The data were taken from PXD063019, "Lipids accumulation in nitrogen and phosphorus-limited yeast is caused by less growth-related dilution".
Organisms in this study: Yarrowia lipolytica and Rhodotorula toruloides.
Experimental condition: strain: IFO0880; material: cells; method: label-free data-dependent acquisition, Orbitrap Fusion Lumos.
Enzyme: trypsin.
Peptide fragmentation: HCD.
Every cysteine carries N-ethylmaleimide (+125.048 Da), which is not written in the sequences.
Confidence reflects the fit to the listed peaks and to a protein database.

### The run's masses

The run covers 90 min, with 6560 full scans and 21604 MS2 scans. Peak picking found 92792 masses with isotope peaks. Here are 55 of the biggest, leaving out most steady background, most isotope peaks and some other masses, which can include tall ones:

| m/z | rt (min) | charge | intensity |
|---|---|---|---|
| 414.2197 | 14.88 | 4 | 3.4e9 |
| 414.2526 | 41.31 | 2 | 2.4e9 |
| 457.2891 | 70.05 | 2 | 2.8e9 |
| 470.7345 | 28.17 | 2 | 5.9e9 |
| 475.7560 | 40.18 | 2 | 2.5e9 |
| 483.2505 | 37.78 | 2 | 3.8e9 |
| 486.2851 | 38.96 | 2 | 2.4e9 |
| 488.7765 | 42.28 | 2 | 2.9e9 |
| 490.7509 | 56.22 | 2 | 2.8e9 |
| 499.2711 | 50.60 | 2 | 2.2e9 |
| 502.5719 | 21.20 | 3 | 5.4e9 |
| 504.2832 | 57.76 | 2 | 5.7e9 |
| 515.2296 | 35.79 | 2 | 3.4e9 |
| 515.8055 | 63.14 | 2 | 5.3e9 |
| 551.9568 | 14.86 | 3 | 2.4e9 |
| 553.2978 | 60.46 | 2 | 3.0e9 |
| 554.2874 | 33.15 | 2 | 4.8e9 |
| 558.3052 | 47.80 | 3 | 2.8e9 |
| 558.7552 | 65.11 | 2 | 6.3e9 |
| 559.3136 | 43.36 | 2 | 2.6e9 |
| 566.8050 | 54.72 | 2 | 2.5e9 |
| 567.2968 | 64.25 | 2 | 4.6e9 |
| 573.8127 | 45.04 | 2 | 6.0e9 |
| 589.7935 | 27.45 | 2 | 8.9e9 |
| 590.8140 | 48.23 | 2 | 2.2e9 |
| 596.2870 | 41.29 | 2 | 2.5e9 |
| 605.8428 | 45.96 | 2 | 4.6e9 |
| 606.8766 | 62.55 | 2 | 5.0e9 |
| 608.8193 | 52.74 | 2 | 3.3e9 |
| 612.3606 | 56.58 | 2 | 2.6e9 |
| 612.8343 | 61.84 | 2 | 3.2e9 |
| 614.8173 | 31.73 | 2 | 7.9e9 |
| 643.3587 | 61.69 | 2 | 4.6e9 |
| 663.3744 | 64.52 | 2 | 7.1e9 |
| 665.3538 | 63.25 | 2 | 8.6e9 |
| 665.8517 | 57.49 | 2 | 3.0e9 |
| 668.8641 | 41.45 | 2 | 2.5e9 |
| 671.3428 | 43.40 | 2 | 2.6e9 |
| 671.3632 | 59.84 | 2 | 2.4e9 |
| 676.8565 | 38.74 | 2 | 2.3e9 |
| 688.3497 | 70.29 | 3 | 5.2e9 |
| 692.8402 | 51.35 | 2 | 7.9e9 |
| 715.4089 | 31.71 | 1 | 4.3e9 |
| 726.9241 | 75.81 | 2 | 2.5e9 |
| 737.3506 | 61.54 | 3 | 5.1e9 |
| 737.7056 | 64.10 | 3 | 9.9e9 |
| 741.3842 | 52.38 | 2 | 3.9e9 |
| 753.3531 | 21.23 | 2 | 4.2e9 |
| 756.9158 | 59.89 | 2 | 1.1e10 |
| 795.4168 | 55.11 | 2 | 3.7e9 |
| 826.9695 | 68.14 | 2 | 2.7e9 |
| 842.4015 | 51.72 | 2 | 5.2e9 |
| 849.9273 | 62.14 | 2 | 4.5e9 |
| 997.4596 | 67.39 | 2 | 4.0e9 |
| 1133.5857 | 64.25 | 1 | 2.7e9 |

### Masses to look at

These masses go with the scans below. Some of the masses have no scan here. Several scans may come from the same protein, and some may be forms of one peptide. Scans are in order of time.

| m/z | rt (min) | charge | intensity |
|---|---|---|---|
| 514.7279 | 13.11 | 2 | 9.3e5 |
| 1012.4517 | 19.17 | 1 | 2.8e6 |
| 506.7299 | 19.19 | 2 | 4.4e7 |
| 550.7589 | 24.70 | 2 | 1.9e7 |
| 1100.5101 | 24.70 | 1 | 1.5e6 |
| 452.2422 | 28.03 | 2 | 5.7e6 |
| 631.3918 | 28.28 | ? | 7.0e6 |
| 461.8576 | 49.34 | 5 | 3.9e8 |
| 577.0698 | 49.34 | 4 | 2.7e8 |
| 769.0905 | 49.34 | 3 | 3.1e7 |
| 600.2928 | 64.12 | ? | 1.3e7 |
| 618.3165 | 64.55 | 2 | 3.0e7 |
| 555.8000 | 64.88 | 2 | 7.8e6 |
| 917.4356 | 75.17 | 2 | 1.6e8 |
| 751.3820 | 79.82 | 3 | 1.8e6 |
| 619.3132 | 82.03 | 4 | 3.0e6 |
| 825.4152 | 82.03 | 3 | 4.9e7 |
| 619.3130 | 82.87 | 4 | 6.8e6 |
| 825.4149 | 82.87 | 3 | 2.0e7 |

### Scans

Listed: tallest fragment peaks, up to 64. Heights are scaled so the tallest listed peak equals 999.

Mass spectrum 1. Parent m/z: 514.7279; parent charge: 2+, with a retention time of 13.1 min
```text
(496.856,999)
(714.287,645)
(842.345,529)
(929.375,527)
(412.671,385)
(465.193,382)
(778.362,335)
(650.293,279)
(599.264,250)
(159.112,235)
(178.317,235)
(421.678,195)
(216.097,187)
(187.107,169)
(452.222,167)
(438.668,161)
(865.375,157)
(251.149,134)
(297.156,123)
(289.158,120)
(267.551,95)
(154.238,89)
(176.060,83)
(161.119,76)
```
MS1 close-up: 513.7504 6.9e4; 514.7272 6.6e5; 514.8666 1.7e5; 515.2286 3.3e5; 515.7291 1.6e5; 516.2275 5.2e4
Peak annotations:
- 289.158: y2 +NR
- 452.222: y3 +Y
- 599.264: y4 +M[Oxidation]
- 714.287: y5 +D
- 842.345: y6 +Q
- 421.678: y6++
- 929.375: y7 +S
- 465.193: y7++
- 187.107: b2 +VS
- 650.293: y5-CH4SO
- 412.671: y6-H2O++
- 865.375: y7-CH4SO
- 297.156: b3-H2O
- 159.112: a2
- 216.097: internal SQ
Assignment: VSQDM[Oxidation]YNR
Conf.: 99%
From: 5-methyltetrahydropteroyltriglutamate--homocysteine S-methyltransferase (AAT19DRAFT_9825, A0A2T0A131)

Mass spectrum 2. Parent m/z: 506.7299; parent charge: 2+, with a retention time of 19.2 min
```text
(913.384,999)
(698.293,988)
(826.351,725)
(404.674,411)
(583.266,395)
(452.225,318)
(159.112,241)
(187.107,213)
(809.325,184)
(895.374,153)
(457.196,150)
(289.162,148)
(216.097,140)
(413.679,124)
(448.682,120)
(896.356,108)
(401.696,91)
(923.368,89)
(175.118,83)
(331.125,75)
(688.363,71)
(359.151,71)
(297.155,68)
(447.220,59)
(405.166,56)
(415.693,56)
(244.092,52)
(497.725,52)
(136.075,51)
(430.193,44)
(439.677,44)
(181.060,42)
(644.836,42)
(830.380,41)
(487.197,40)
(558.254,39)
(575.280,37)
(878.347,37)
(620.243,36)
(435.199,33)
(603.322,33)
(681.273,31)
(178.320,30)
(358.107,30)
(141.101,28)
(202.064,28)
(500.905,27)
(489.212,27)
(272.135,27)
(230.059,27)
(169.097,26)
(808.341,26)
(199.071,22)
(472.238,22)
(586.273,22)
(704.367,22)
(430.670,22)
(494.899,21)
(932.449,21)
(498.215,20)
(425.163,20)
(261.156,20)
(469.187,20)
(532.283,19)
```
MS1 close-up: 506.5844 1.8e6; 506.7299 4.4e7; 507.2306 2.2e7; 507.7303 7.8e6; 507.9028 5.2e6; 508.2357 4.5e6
Relative to scan 1, this peptide measures about 16.00 Da lighter. Shared peaks include scan 1's b2, y2 and y3. Shifted by that mass, divided by the ion's charge: scan 1's y4 to 583.266, y5 to 698.293, y6 to 826.351, y6++ to 413.679, y7 to 913.384.
Peak annotations:
- 175.118: y1 +R
- 289.162: y2 +N
- 452.225: y3 +Y
- 583.266: y4 +M
- 698.293: y5 +D
- 826.351: y6 +Q
- 413.679: y6++
- 913.384: y7 +S
- 457.196: y7++
- 187.107: b2 +VS
- 430.193: b4 +QD
- 272.135: y2-NH3
- 435.199: y3-NH3
- 681.273: y5-NH3
- 808.341: y6-H2O
- 809.325: y6-NH3
- 404.674: y6-H2O++
- 405.166: y6-NH3++
- 895.374: y7-H2O
- 896.356: y7-NH3
- 448.682: y7-NH3++
- 169.097: b2-H2O
- 297.155: b3-H2O
- 159.112: a2
- 497.725: parent-H2O++
- 498.215: parent-NH3++
- 216.097: internal SQ
- 244.092: internal QD
- 331.125: internal SQD
- 136.075: Imm-Y
Assignment: VSQDMYNR
Conf.: 99%
From: 5-methyltetrahydropteroyltriglutamate--homocysteine S-methyltransferase (AAT19DRAFT_9825, A0A2T0A131)

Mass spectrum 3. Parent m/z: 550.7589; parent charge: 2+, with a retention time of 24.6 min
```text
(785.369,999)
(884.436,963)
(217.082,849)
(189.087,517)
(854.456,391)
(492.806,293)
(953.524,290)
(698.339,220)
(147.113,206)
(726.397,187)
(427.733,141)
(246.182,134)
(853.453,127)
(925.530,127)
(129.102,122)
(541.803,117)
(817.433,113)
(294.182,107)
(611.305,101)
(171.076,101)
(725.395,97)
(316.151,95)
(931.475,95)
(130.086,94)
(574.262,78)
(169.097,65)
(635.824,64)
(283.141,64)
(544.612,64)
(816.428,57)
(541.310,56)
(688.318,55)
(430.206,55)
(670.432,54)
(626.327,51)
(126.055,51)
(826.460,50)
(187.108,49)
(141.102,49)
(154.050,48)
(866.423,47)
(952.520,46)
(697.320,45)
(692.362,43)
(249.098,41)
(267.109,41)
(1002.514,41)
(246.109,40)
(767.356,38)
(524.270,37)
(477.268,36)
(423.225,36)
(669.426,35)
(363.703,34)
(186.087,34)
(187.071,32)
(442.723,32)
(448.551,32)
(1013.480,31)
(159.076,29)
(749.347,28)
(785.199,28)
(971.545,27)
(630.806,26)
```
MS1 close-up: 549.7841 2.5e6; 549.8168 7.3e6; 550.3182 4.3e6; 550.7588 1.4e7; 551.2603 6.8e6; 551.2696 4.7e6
Peak annotations:
- 147.113: y1 +K
- 294.182: y2 +F
- 423.225: y3 +E
- 524.270: y4 +T
- 611.305: y5 +S
- 698.339: y6 +S
- 785.369: y7 +S
- 884.436: y8 +V
- 442.723: y8++
- 1013.480: y9 +E
- 217.082: b2 +SE
- 316.151: b3 +V
- 129.102: y1-H2O
- 130.086: y1-NH3
- 767.356: y7-H2O
- 866.423: y8-H2O
- 189.087: a2
- 169.097: internal VS-H2O
- 187.108: internal VS
Assignment: SEVSSSTEFK
Conf.: 99%
From: 5-methyltetrahydropteroyltriglutamate--homocysteine S-methyltransferase (AAT19DRAFT_9825, A0A2T0A131)

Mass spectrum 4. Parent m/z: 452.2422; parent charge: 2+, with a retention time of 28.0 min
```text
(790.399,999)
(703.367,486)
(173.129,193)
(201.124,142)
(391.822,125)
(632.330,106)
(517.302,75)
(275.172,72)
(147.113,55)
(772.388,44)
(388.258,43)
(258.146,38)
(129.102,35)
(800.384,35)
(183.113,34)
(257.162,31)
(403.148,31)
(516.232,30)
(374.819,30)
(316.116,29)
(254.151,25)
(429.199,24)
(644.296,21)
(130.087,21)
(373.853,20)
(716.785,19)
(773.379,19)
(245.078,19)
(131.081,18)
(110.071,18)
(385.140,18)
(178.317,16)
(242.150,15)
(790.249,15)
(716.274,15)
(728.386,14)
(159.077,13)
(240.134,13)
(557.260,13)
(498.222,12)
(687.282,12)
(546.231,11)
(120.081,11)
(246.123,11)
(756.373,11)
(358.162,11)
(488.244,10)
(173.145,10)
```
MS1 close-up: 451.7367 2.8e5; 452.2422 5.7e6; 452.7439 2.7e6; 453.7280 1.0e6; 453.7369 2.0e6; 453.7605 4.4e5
Peak annotations:
- 147.113: y1 +K
- 275.172: y2 +Q
- 388.258: y3 +L
- 517.302: y4 +E
- 632.330: y5 +D
- 703.367: y6 +A
- 790.399: y7 +S
- 201.124: b2 +IS
- 516.232: b5 +ADE
- 129.102: y1-H2O
- 130.087: y1-NH3
- 257.162: y2-H2O
- 258.146: y2-NH3
- 772.388: y7-H2O
- 773.379: y7-NH3
- 183.113: b2-H2O
- 254.151: b3-H2O
- 498.222: b5-H2O
- 173.129: a2
- 131.081: internal SA-CO
- 159.077: internal SA
- 242.150: internal LQ
- 245.078: internal DE
- 316.116: internal ADE
- 358.162: internal DEL
- 403.148: internal SADE
- 429.199: internal ADEL
Assignment: ISADELQK
Conf.: 99%
From: 5-methyltetrahydropteroyltriglutamate--homocysteine S-methyltransferase (AAT19DRAFT_9825, A0A2T0A131)

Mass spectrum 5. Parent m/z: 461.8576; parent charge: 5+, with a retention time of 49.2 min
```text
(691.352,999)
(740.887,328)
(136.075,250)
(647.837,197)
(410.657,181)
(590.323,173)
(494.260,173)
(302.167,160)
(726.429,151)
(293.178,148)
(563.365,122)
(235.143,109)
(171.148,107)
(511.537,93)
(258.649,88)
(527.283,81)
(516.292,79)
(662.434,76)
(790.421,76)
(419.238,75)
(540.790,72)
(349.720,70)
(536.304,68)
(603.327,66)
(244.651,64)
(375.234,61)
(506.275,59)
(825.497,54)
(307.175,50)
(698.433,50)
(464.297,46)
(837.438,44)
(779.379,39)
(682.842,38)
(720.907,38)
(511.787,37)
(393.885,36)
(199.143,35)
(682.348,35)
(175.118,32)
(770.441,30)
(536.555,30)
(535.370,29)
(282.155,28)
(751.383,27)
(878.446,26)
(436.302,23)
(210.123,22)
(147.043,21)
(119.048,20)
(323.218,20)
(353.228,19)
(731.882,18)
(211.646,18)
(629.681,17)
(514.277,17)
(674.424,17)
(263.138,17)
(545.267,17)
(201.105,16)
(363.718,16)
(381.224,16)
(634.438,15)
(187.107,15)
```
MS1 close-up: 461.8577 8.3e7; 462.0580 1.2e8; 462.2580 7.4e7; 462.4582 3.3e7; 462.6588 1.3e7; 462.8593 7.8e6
Peak annotations:
- 175.118: y1 +R
- 375.234: y3 +TV
- 506.275: y4 +M
- 603.327: y5 +P
- 302.167: y5++
- 837.438: y7 +PH
- 540.790: y9++ +SR
- 590.323: y10++ +V
- 393.885: y10+++
- 647.837: y11++ +D
- 691.352: y12++ +S
- 740.887: y13++ +V
- 494.260: y13+++
- 790.421: y14++ +V
- 527.283: y14+++
- 629.681: y17+++ +PPI
- 263.138: b2 +YV
- 419.238: b3 +R
- 210.123: b3++
- 516.292: b4 +P
- 258.649: b4++
- 307.175: b5++ +P
- 726.429: b6 +I
- 363.718: b6++
- 825.497: b7 +V
- 682.348: y12-H2O++
- 682.842: y12-NH3++
- 731.882: y13-H2O++
- 235.143: a2
- 698.433: a6
- 171.148: internal VV-CO
- 187.107: internal VS
- 199.143: internal VV
- 353.228: internal VRP
- 464.297: internal RPPI
- 136.075: Imm-Y
Assignment: YVRPPIVVSDVSRPHPMTVR
Conf.: 99%
From: 5-methyltetrahydropteroyltriglutamate--homocysteine S-methyltransferase (AAT19DRAFT_9825, A0A2T0A131)

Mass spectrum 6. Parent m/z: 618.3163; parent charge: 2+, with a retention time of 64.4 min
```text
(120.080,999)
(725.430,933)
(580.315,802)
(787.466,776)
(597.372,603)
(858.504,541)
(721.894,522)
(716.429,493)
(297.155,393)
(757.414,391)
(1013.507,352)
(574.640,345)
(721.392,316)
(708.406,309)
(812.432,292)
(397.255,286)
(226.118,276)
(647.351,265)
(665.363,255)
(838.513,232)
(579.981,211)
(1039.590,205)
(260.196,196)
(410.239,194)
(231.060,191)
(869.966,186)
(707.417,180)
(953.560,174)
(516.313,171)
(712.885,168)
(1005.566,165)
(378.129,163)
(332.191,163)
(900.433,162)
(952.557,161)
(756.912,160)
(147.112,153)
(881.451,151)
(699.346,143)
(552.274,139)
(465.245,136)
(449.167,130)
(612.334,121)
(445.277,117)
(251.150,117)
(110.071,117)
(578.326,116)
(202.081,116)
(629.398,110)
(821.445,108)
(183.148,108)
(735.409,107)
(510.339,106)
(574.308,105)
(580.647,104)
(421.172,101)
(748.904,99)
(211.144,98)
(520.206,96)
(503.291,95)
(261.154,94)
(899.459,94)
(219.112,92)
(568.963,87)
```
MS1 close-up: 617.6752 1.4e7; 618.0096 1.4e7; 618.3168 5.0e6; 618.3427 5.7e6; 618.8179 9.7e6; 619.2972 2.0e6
Peak annotations:
- 147.112: y1 +K
- 261.154: y2 +N
- 332.191: y3 +A
- 445.277: y4 +I
- 516.313: y5 +A
- 629.398: y6 +L
- 716.429: y7 +S
- 787.466: y8 +A
- 858.504: y9 +A
- 1005.566: y10 +F
- 503.291: y10++
- 231.060: b2 +N[Deamidated]D
- 378.129: b3 +F
- 449.167: b4 +A
- 520.206: b5 +A
- 421.172: a4
- 120.080: Imm-F
Assignment: N[Deamidated]DFAASLAIANK
Conf.: 95%
From: 5-methyltetrahydropteroyltriglutamate--homocysteine S-methyltransferase (AAT19DRAFT_9825, A0A2T0A131)

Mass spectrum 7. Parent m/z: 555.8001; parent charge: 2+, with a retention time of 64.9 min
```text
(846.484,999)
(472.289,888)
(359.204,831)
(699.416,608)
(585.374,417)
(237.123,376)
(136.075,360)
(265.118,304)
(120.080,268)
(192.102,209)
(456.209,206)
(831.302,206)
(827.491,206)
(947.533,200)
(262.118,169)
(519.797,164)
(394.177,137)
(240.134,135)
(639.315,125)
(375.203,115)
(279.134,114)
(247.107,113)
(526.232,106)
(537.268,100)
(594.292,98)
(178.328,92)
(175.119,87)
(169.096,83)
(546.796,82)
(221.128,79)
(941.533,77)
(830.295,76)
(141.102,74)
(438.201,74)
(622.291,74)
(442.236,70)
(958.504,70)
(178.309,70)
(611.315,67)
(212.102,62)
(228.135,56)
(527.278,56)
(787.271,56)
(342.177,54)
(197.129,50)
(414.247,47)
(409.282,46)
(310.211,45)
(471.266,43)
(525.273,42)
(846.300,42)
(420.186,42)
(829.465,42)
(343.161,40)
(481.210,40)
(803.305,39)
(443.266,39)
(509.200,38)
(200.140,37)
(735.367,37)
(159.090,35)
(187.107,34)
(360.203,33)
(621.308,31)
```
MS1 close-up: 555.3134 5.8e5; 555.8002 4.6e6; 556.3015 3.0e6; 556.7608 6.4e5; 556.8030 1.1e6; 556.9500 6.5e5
Peak annotations:
- 175.119: y1 +R
- 359.204: y3 +PS
- 472.289: y4 +I
- 585.374: y5 +I
- 699.416: y6 +N
- 846.484: y7 +F
- 947.533: y8 +T
- 265.118: b2 +YT
- 526.232: b4 +FN
- 639.315: b5 +I
- 342.177: y3-NH3
- 228.135: y4-NH3++
- 829.465: y7-NH3
- 247.107: b2-H2O
- 394.177: b3-H2O
- 509.200: b4-NH3
- 621.308: b5-H2O
- 622.291: b5-NH3
- 735.367: b6-NH3
- 237.123: a2
- 611.315: a5
- 546.796: parent-H2O++
- 262.118: internal FN
- 375.203: internal FNI
- 120.080: Imm-F
- 136.075: Imm-Y
Assignment: YTFNIIPSR
Conf.: 99%
From: 5-methyltetrahydropteroyltriglutamate--homocysteine S-methyltransferase (AAT19DRAFT_9825, A0A2T0A131)

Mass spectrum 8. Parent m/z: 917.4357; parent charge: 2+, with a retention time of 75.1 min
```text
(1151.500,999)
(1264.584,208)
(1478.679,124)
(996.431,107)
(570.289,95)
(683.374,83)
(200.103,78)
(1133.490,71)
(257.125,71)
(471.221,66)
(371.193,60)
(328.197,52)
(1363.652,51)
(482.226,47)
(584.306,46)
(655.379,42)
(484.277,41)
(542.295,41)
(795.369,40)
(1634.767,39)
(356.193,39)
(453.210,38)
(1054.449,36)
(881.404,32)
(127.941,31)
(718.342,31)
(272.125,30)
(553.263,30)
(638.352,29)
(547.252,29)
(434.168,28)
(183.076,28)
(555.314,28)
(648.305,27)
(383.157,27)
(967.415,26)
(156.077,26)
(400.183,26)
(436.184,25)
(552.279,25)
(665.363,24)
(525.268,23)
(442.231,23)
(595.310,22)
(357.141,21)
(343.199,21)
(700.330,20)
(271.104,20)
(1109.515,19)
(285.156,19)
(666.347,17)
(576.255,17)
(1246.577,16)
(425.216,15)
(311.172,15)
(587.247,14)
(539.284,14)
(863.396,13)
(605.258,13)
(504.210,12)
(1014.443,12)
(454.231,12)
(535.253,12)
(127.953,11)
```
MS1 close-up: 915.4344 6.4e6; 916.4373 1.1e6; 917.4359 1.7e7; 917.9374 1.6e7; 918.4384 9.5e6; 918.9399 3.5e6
Peak annotations:
- 156.077: y1 +H
- 271.104: y2 +D
- 434.168: y3 +Y
- 547.252: y4 +L
- 648.305: y5 +T
- 795.369: y6 +F
- 967.415: y8 +GD
- 1054.449: y9 +S
- 1151.500: y10 +P
- 576.255: y10++
- 1264.584: y11 +I
- 1363.652: y12 +V
- 1478.679: y13 +D
- 1634.767: y15 +GV
- 200.103: b2 +AQ
- 257.125: b3 +G
- 356.193: b4 +V
- 471.221: b5 +D
- 570.289: b6 +V
- 683.374: b7 +I
- 1133.490: y10-H2O
- 1246.577: y11-H2O
- 183.076: b2-NH3
- 453.210: b5-H2O
- 552.279: b6-H2O
- 553.263: b6-NH3
- 665.363: b7-H2O
- 666.347: b7-NH3
- 328.197: a4
- 542.295: a6
- 655.379: a7
- 272.125: internal GVD
- 285.156: internal QGV
- 357.141: internal PSGD
- 371.193: internal GVDV
- 400.183: internal QGVD
- 504.210: internal PSGDF
- 525.268: internal FTLY
- 605.258: internal PSGDFT
Assignment: AQGVDVIPSGDFTLYDH
Conf.: 99%
From: 5-methyltetrahydropteroyltriglutamate--homocysteine S-methyltransferase (AAT19DRAFT_9825, A0A2T0A131)

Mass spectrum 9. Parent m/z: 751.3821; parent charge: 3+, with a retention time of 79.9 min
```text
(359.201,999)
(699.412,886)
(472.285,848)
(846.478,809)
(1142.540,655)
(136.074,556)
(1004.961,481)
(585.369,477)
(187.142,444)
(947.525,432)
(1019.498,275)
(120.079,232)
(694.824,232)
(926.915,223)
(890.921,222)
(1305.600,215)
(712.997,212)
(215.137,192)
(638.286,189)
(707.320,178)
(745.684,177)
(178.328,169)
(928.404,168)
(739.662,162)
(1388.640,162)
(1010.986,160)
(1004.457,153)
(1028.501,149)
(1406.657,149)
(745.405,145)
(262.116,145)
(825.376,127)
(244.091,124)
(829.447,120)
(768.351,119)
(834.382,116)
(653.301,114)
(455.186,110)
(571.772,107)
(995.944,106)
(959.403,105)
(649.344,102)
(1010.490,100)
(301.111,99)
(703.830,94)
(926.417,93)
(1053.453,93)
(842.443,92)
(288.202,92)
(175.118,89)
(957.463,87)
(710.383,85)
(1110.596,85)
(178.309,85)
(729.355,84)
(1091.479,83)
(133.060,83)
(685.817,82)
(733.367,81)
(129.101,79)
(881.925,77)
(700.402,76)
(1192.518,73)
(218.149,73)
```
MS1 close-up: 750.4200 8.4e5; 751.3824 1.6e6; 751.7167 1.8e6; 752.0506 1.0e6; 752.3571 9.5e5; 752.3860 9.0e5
Compared with scan 7, this peptide measures about 1141.54 Da heavier. The peaks in common include that scan's y1, y3, y4, y5, y6, y7 and y8. Shifted by that mass: scan 7's b2 to 1406.657 (b12 here).
Peak annotations:
- 175.118: y1 +R
- 359.201: y3 +PS
- 472.285: y4 +I
- 585.369: y5 +I
- 699.412: y6 +N
- 846.478: y7 +F
- 947.525: y8 +T
- 1110.596: y9 +Y
- 1019.498: y17++
- 215.137: b2 +TL
- 729.355: b6
- 842.443: b7 +L
- 957.463: b8 +D
- 1028.501: b9 +A
- 1142.540: b10 +N
- 571.772: b10++
- 1305.600: b11 +Y
- 653.301: b11++
- 1406.657: b12 +T
- 703.830: b12++
- 834.382: b14++ +FN
- 890.921: b15++ +I
- 829.447: y7-NH3
- 1010.986: y17-NH3++
- 1010.490: b9-H2O
- 1388.640: b12-H2O
- 694.824: b12-H2O++
- 768.351: b13-H2O++
- 825.376: b14-H2O++
- 881.925: b15-H2O++
- 187.142: a2
- 262.116: internal FN
- 301.111: internal DAN
- 120.079: Imm-F
- 136.074: Imm-Y
Assignment: TLYDHVLDANYTFNIIPSR
Conf.: 99%
From: 5-methyltetrahydropteroyltriglutamate--homocysteine S-methyltransferase (AAT19DRAFT_9825, A0A2T0A131)

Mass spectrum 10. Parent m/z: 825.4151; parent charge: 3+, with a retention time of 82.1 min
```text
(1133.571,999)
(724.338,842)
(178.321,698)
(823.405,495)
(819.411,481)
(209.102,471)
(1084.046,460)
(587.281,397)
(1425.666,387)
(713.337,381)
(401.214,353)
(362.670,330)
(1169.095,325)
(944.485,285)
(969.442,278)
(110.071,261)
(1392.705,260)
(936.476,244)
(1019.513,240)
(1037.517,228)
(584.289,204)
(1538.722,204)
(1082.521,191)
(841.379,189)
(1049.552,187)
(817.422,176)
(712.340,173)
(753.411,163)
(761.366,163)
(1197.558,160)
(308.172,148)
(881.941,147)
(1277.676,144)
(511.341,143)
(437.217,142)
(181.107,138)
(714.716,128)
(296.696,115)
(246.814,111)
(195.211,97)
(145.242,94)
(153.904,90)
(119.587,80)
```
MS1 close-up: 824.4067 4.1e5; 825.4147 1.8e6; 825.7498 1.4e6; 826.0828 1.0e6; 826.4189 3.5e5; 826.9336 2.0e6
Peak annotations:
- 401.214: y3 +PER
- 587.281: y5 +GE
- 724.338: y6 +H
- 362.670: y6++
- 823.405: y7 +V
- 936.476: y8 +L
- 1277.676: y11 +LDL
- 1392.705: y12 +D
- 753.411: y13++ +I
- 817.422: y14++ +Q
- 881.941: y15++ +E
- 1019.513: y17++ +FQ
- 1084.046: y18++ +E
- 1133.571: y19++ +V
- 1169.095: y20++ +A
- 209.102: b2 +HA
- 308.172: b3 +V
- 437.217: b4 +E
- 584.289: b5 +F
- 712.340: b6 +Q
- 841.379: b7 +E
- 969.442: b8 +Q
- 1082.521: b9 +I
- 1197.558: b10 +D
- 1425.666: b12 +LD
- 713.337: b12++
- 1538.722: b13 +L
- 944.485: b16++ +LVH
- 1037.517: b18++ +GE
- 761.366: b13-NH3++
- 181.107: a2
- 819.411: parent-H2O+++
- 110.071: Imm-H
Assignment: HAVEFQEQIDLDLLVHGEPER
Conf.: 99%
From: 5-methyltetrahydropteroyltriglutamate--homocysteine S-methyltransferase (AAT19DRAFT_9825, A0A2T0A131)

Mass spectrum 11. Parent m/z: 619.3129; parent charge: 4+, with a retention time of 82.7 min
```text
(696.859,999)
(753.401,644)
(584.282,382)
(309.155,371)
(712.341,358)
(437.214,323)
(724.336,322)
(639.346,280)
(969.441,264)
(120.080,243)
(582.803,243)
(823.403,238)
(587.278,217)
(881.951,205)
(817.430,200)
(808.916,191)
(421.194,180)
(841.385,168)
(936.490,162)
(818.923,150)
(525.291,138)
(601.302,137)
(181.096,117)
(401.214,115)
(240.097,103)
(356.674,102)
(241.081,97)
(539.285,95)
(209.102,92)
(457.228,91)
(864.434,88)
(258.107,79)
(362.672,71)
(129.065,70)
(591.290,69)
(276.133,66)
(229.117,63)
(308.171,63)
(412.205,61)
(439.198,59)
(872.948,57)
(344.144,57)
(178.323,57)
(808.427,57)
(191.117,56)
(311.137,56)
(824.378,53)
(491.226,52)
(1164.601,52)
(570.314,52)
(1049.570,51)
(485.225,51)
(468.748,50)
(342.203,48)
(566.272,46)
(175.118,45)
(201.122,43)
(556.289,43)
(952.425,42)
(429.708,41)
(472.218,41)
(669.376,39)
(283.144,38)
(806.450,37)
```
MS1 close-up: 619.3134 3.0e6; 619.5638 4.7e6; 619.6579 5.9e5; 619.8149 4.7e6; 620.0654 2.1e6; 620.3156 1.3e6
Same neutral mass as scan 10, in a different charge state. The peaks in common include scan 10's y5, y6, y6++, y7, y8, y13++, y14++ and y15++.
Peak annotations:
- 175.118: y1 +R
- 401.214: y3 +PE
- 587.278: y5 +GE
- 724.336: y6 +H
- 362.672: y6++
- 823.403: y7 +V
- 412.205: y7++
- 936.490: y8 +L
- 468.748: y8++
- 1049.570: y9 +L
- 525.291: y9++
- 1164.601: y10 +D
- 582.803: y10++
- 639.346: y11++ +L
- 696.859: y12++ +D
- 753.401: y13++ +I
- 817.430: y14++ +Q
- 881.951: y15++ +E
- 209.102: b2 +HA
- 308.171: b3 +V
- 437.214: b4 +E
- 584.282: b5 +F
- 712.341: b6 +Q
- 356.674: b6++
- 841.385: b7 +E
- 421.194: b7++
- 969.441: b8 +Q
- 485.225: b8++
- 808.427: y14-H2O++
- 808.916: y14-NH3++
- 872.948: y15-H2O++
- 566.272: b5-H2O
- 556.289: a5
- 201.122: internal VE-CO
- 229.117: internal VE
- 240.097: internal QE-H2O
- 258.107: internal QE
- 276.133: internal FQ
- 342.203: internal IDL
- 344.144: internal DLD
- 457.228: internal IDLD
- 120.080: Imm-F
Assignment: HAVEFQEQIDLDLLVHGEPER
Conf.: 99%
From: 5-methyltetrahydropteroyltriglutamate--homocysteine S-methyltransferase (AAT19DRAFT_9825, A0A2T0A131)

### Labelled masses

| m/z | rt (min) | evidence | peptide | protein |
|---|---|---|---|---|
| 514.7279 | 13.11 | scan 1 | VSQDM[Oxidation]YNR | 5-methyltetrahydropteroyltriglutamate--homocysteine S-methyltransferase (A0A2T0A131) |
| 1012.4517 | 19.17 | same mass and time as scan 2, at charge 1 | VSQDMYNR | 5-methyltetrahydropteroyltriglutamate--homocysteine S-methyltransferase (A0A2T0A131) |
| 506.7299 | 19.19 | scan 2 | VSQDMYNR | 5-methyltetrahydropteroyltriglutamate--homocysteine S-methyltransferase (A0A2T0A131) |
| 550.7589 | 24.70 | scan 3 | SEVSSSTEFK | 5-methyltetrahydropteroyltriglutamate--homocysteine S-methyltransferase (A0A2T0A131) |
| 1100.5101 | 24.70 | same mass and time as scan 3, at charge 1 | SEVSSSTEFK | 5-methyltetrahydropteroyltriglutamate--homocysteine S-methyltransferase (A0A2T0A131) |
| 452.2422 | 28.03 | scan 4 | ISADELQK | 5-methyltetrahydropteroyltriglutamate--homocysteine S-methyltransferase (A0A2T0A131) |
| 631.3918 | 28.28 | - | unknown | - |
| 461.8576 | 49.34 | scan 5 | YVRPPIVVSDVSRPHPMTVR | 5-methyltetrahydropteroyltriglutamate--homocysteine S-methyltransferase (A0A2T0A131) |
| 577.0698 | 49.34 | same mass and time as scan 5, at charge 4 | YVRPPIVVSDVSRPHPMTVR | 5-methyltetrahydropteroyltriglutamate--homocysteine S-methyltransferase (A0A2T0A131) |
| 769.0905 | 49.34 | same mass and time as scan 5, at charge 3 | YVRPPIVVSDVSRPHPMTVR | 5-methyltetrahydropteroyltriglutamate--homocysteine S-methyltransferase (A0A2T0A131) |
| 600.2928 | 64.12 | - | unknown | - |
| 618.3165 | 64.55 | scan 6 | N[Deamidated]DFAASLAIANK | 5-methyltetrahydropteroyltriglutamate--homocysteine S-methyltransferase (A0A2T0A131) |
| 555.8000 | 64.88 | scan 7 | YTFNIIPSR | 5-methyltetrahydropteroyltriglutamate--homocysteine S-methyltransferase (A0A2T0A131) |
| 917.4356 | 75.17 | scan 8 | AQGVDVIPSGDFTLYDH | 5-methyltetrahydropteroyltriglutamate--homocysteine S-methyltransferase (A0A2T0A131) |
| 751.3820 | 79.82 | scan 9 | TLYDHVLDANYTFNIIPSR | 5-methyltetrahydropteroyltriglutamate--homocysteine S-methyltransferase (A0A2T0A131) |
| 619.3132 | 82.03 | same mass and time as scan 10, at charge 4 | HAVEFQEQIDLDLLVHGEPER | 5-methyltetrahydropteroyltriglutamate--homocysteine S-methyltransferase (A0A2T0A131) |
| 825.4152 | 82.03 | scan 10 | HAVEFQEQIDLDLLVHGEPER | 5-methyltetrahydropteroyltriglutamate--homocysteine S-methyltransferase (A0A2T0A131) |
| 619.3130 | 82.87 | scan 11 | HAVEFQEQIDLDLLVHGEPER | 5-methyltetrahydropteroyltriglutamate--homocysteine S-methyltransferase (A0A2T0A131) |
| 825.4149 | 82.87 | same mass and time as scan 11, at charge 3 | HAVEFQEQIDLDLLVHGEPER | 5-methyltetrahydropteroyltriglutamate--homocysteine S-methyltransferase (A0A2T0A131) |

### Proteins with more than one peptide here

- Scans 1, 2, 3, 4, 5, 6, 7, 8, 9, 10 and 11: 9 peptides of 5-methyltetrahydropteroyltriglutamate--homocysteine S-methyltransferase (AAT19DRAFT_9825, A0A2T0A131). These scans cover residues 30-37, 52-82, 126-135, 306-317, 410-417, 478-498 and 527-546 of its 767 residues.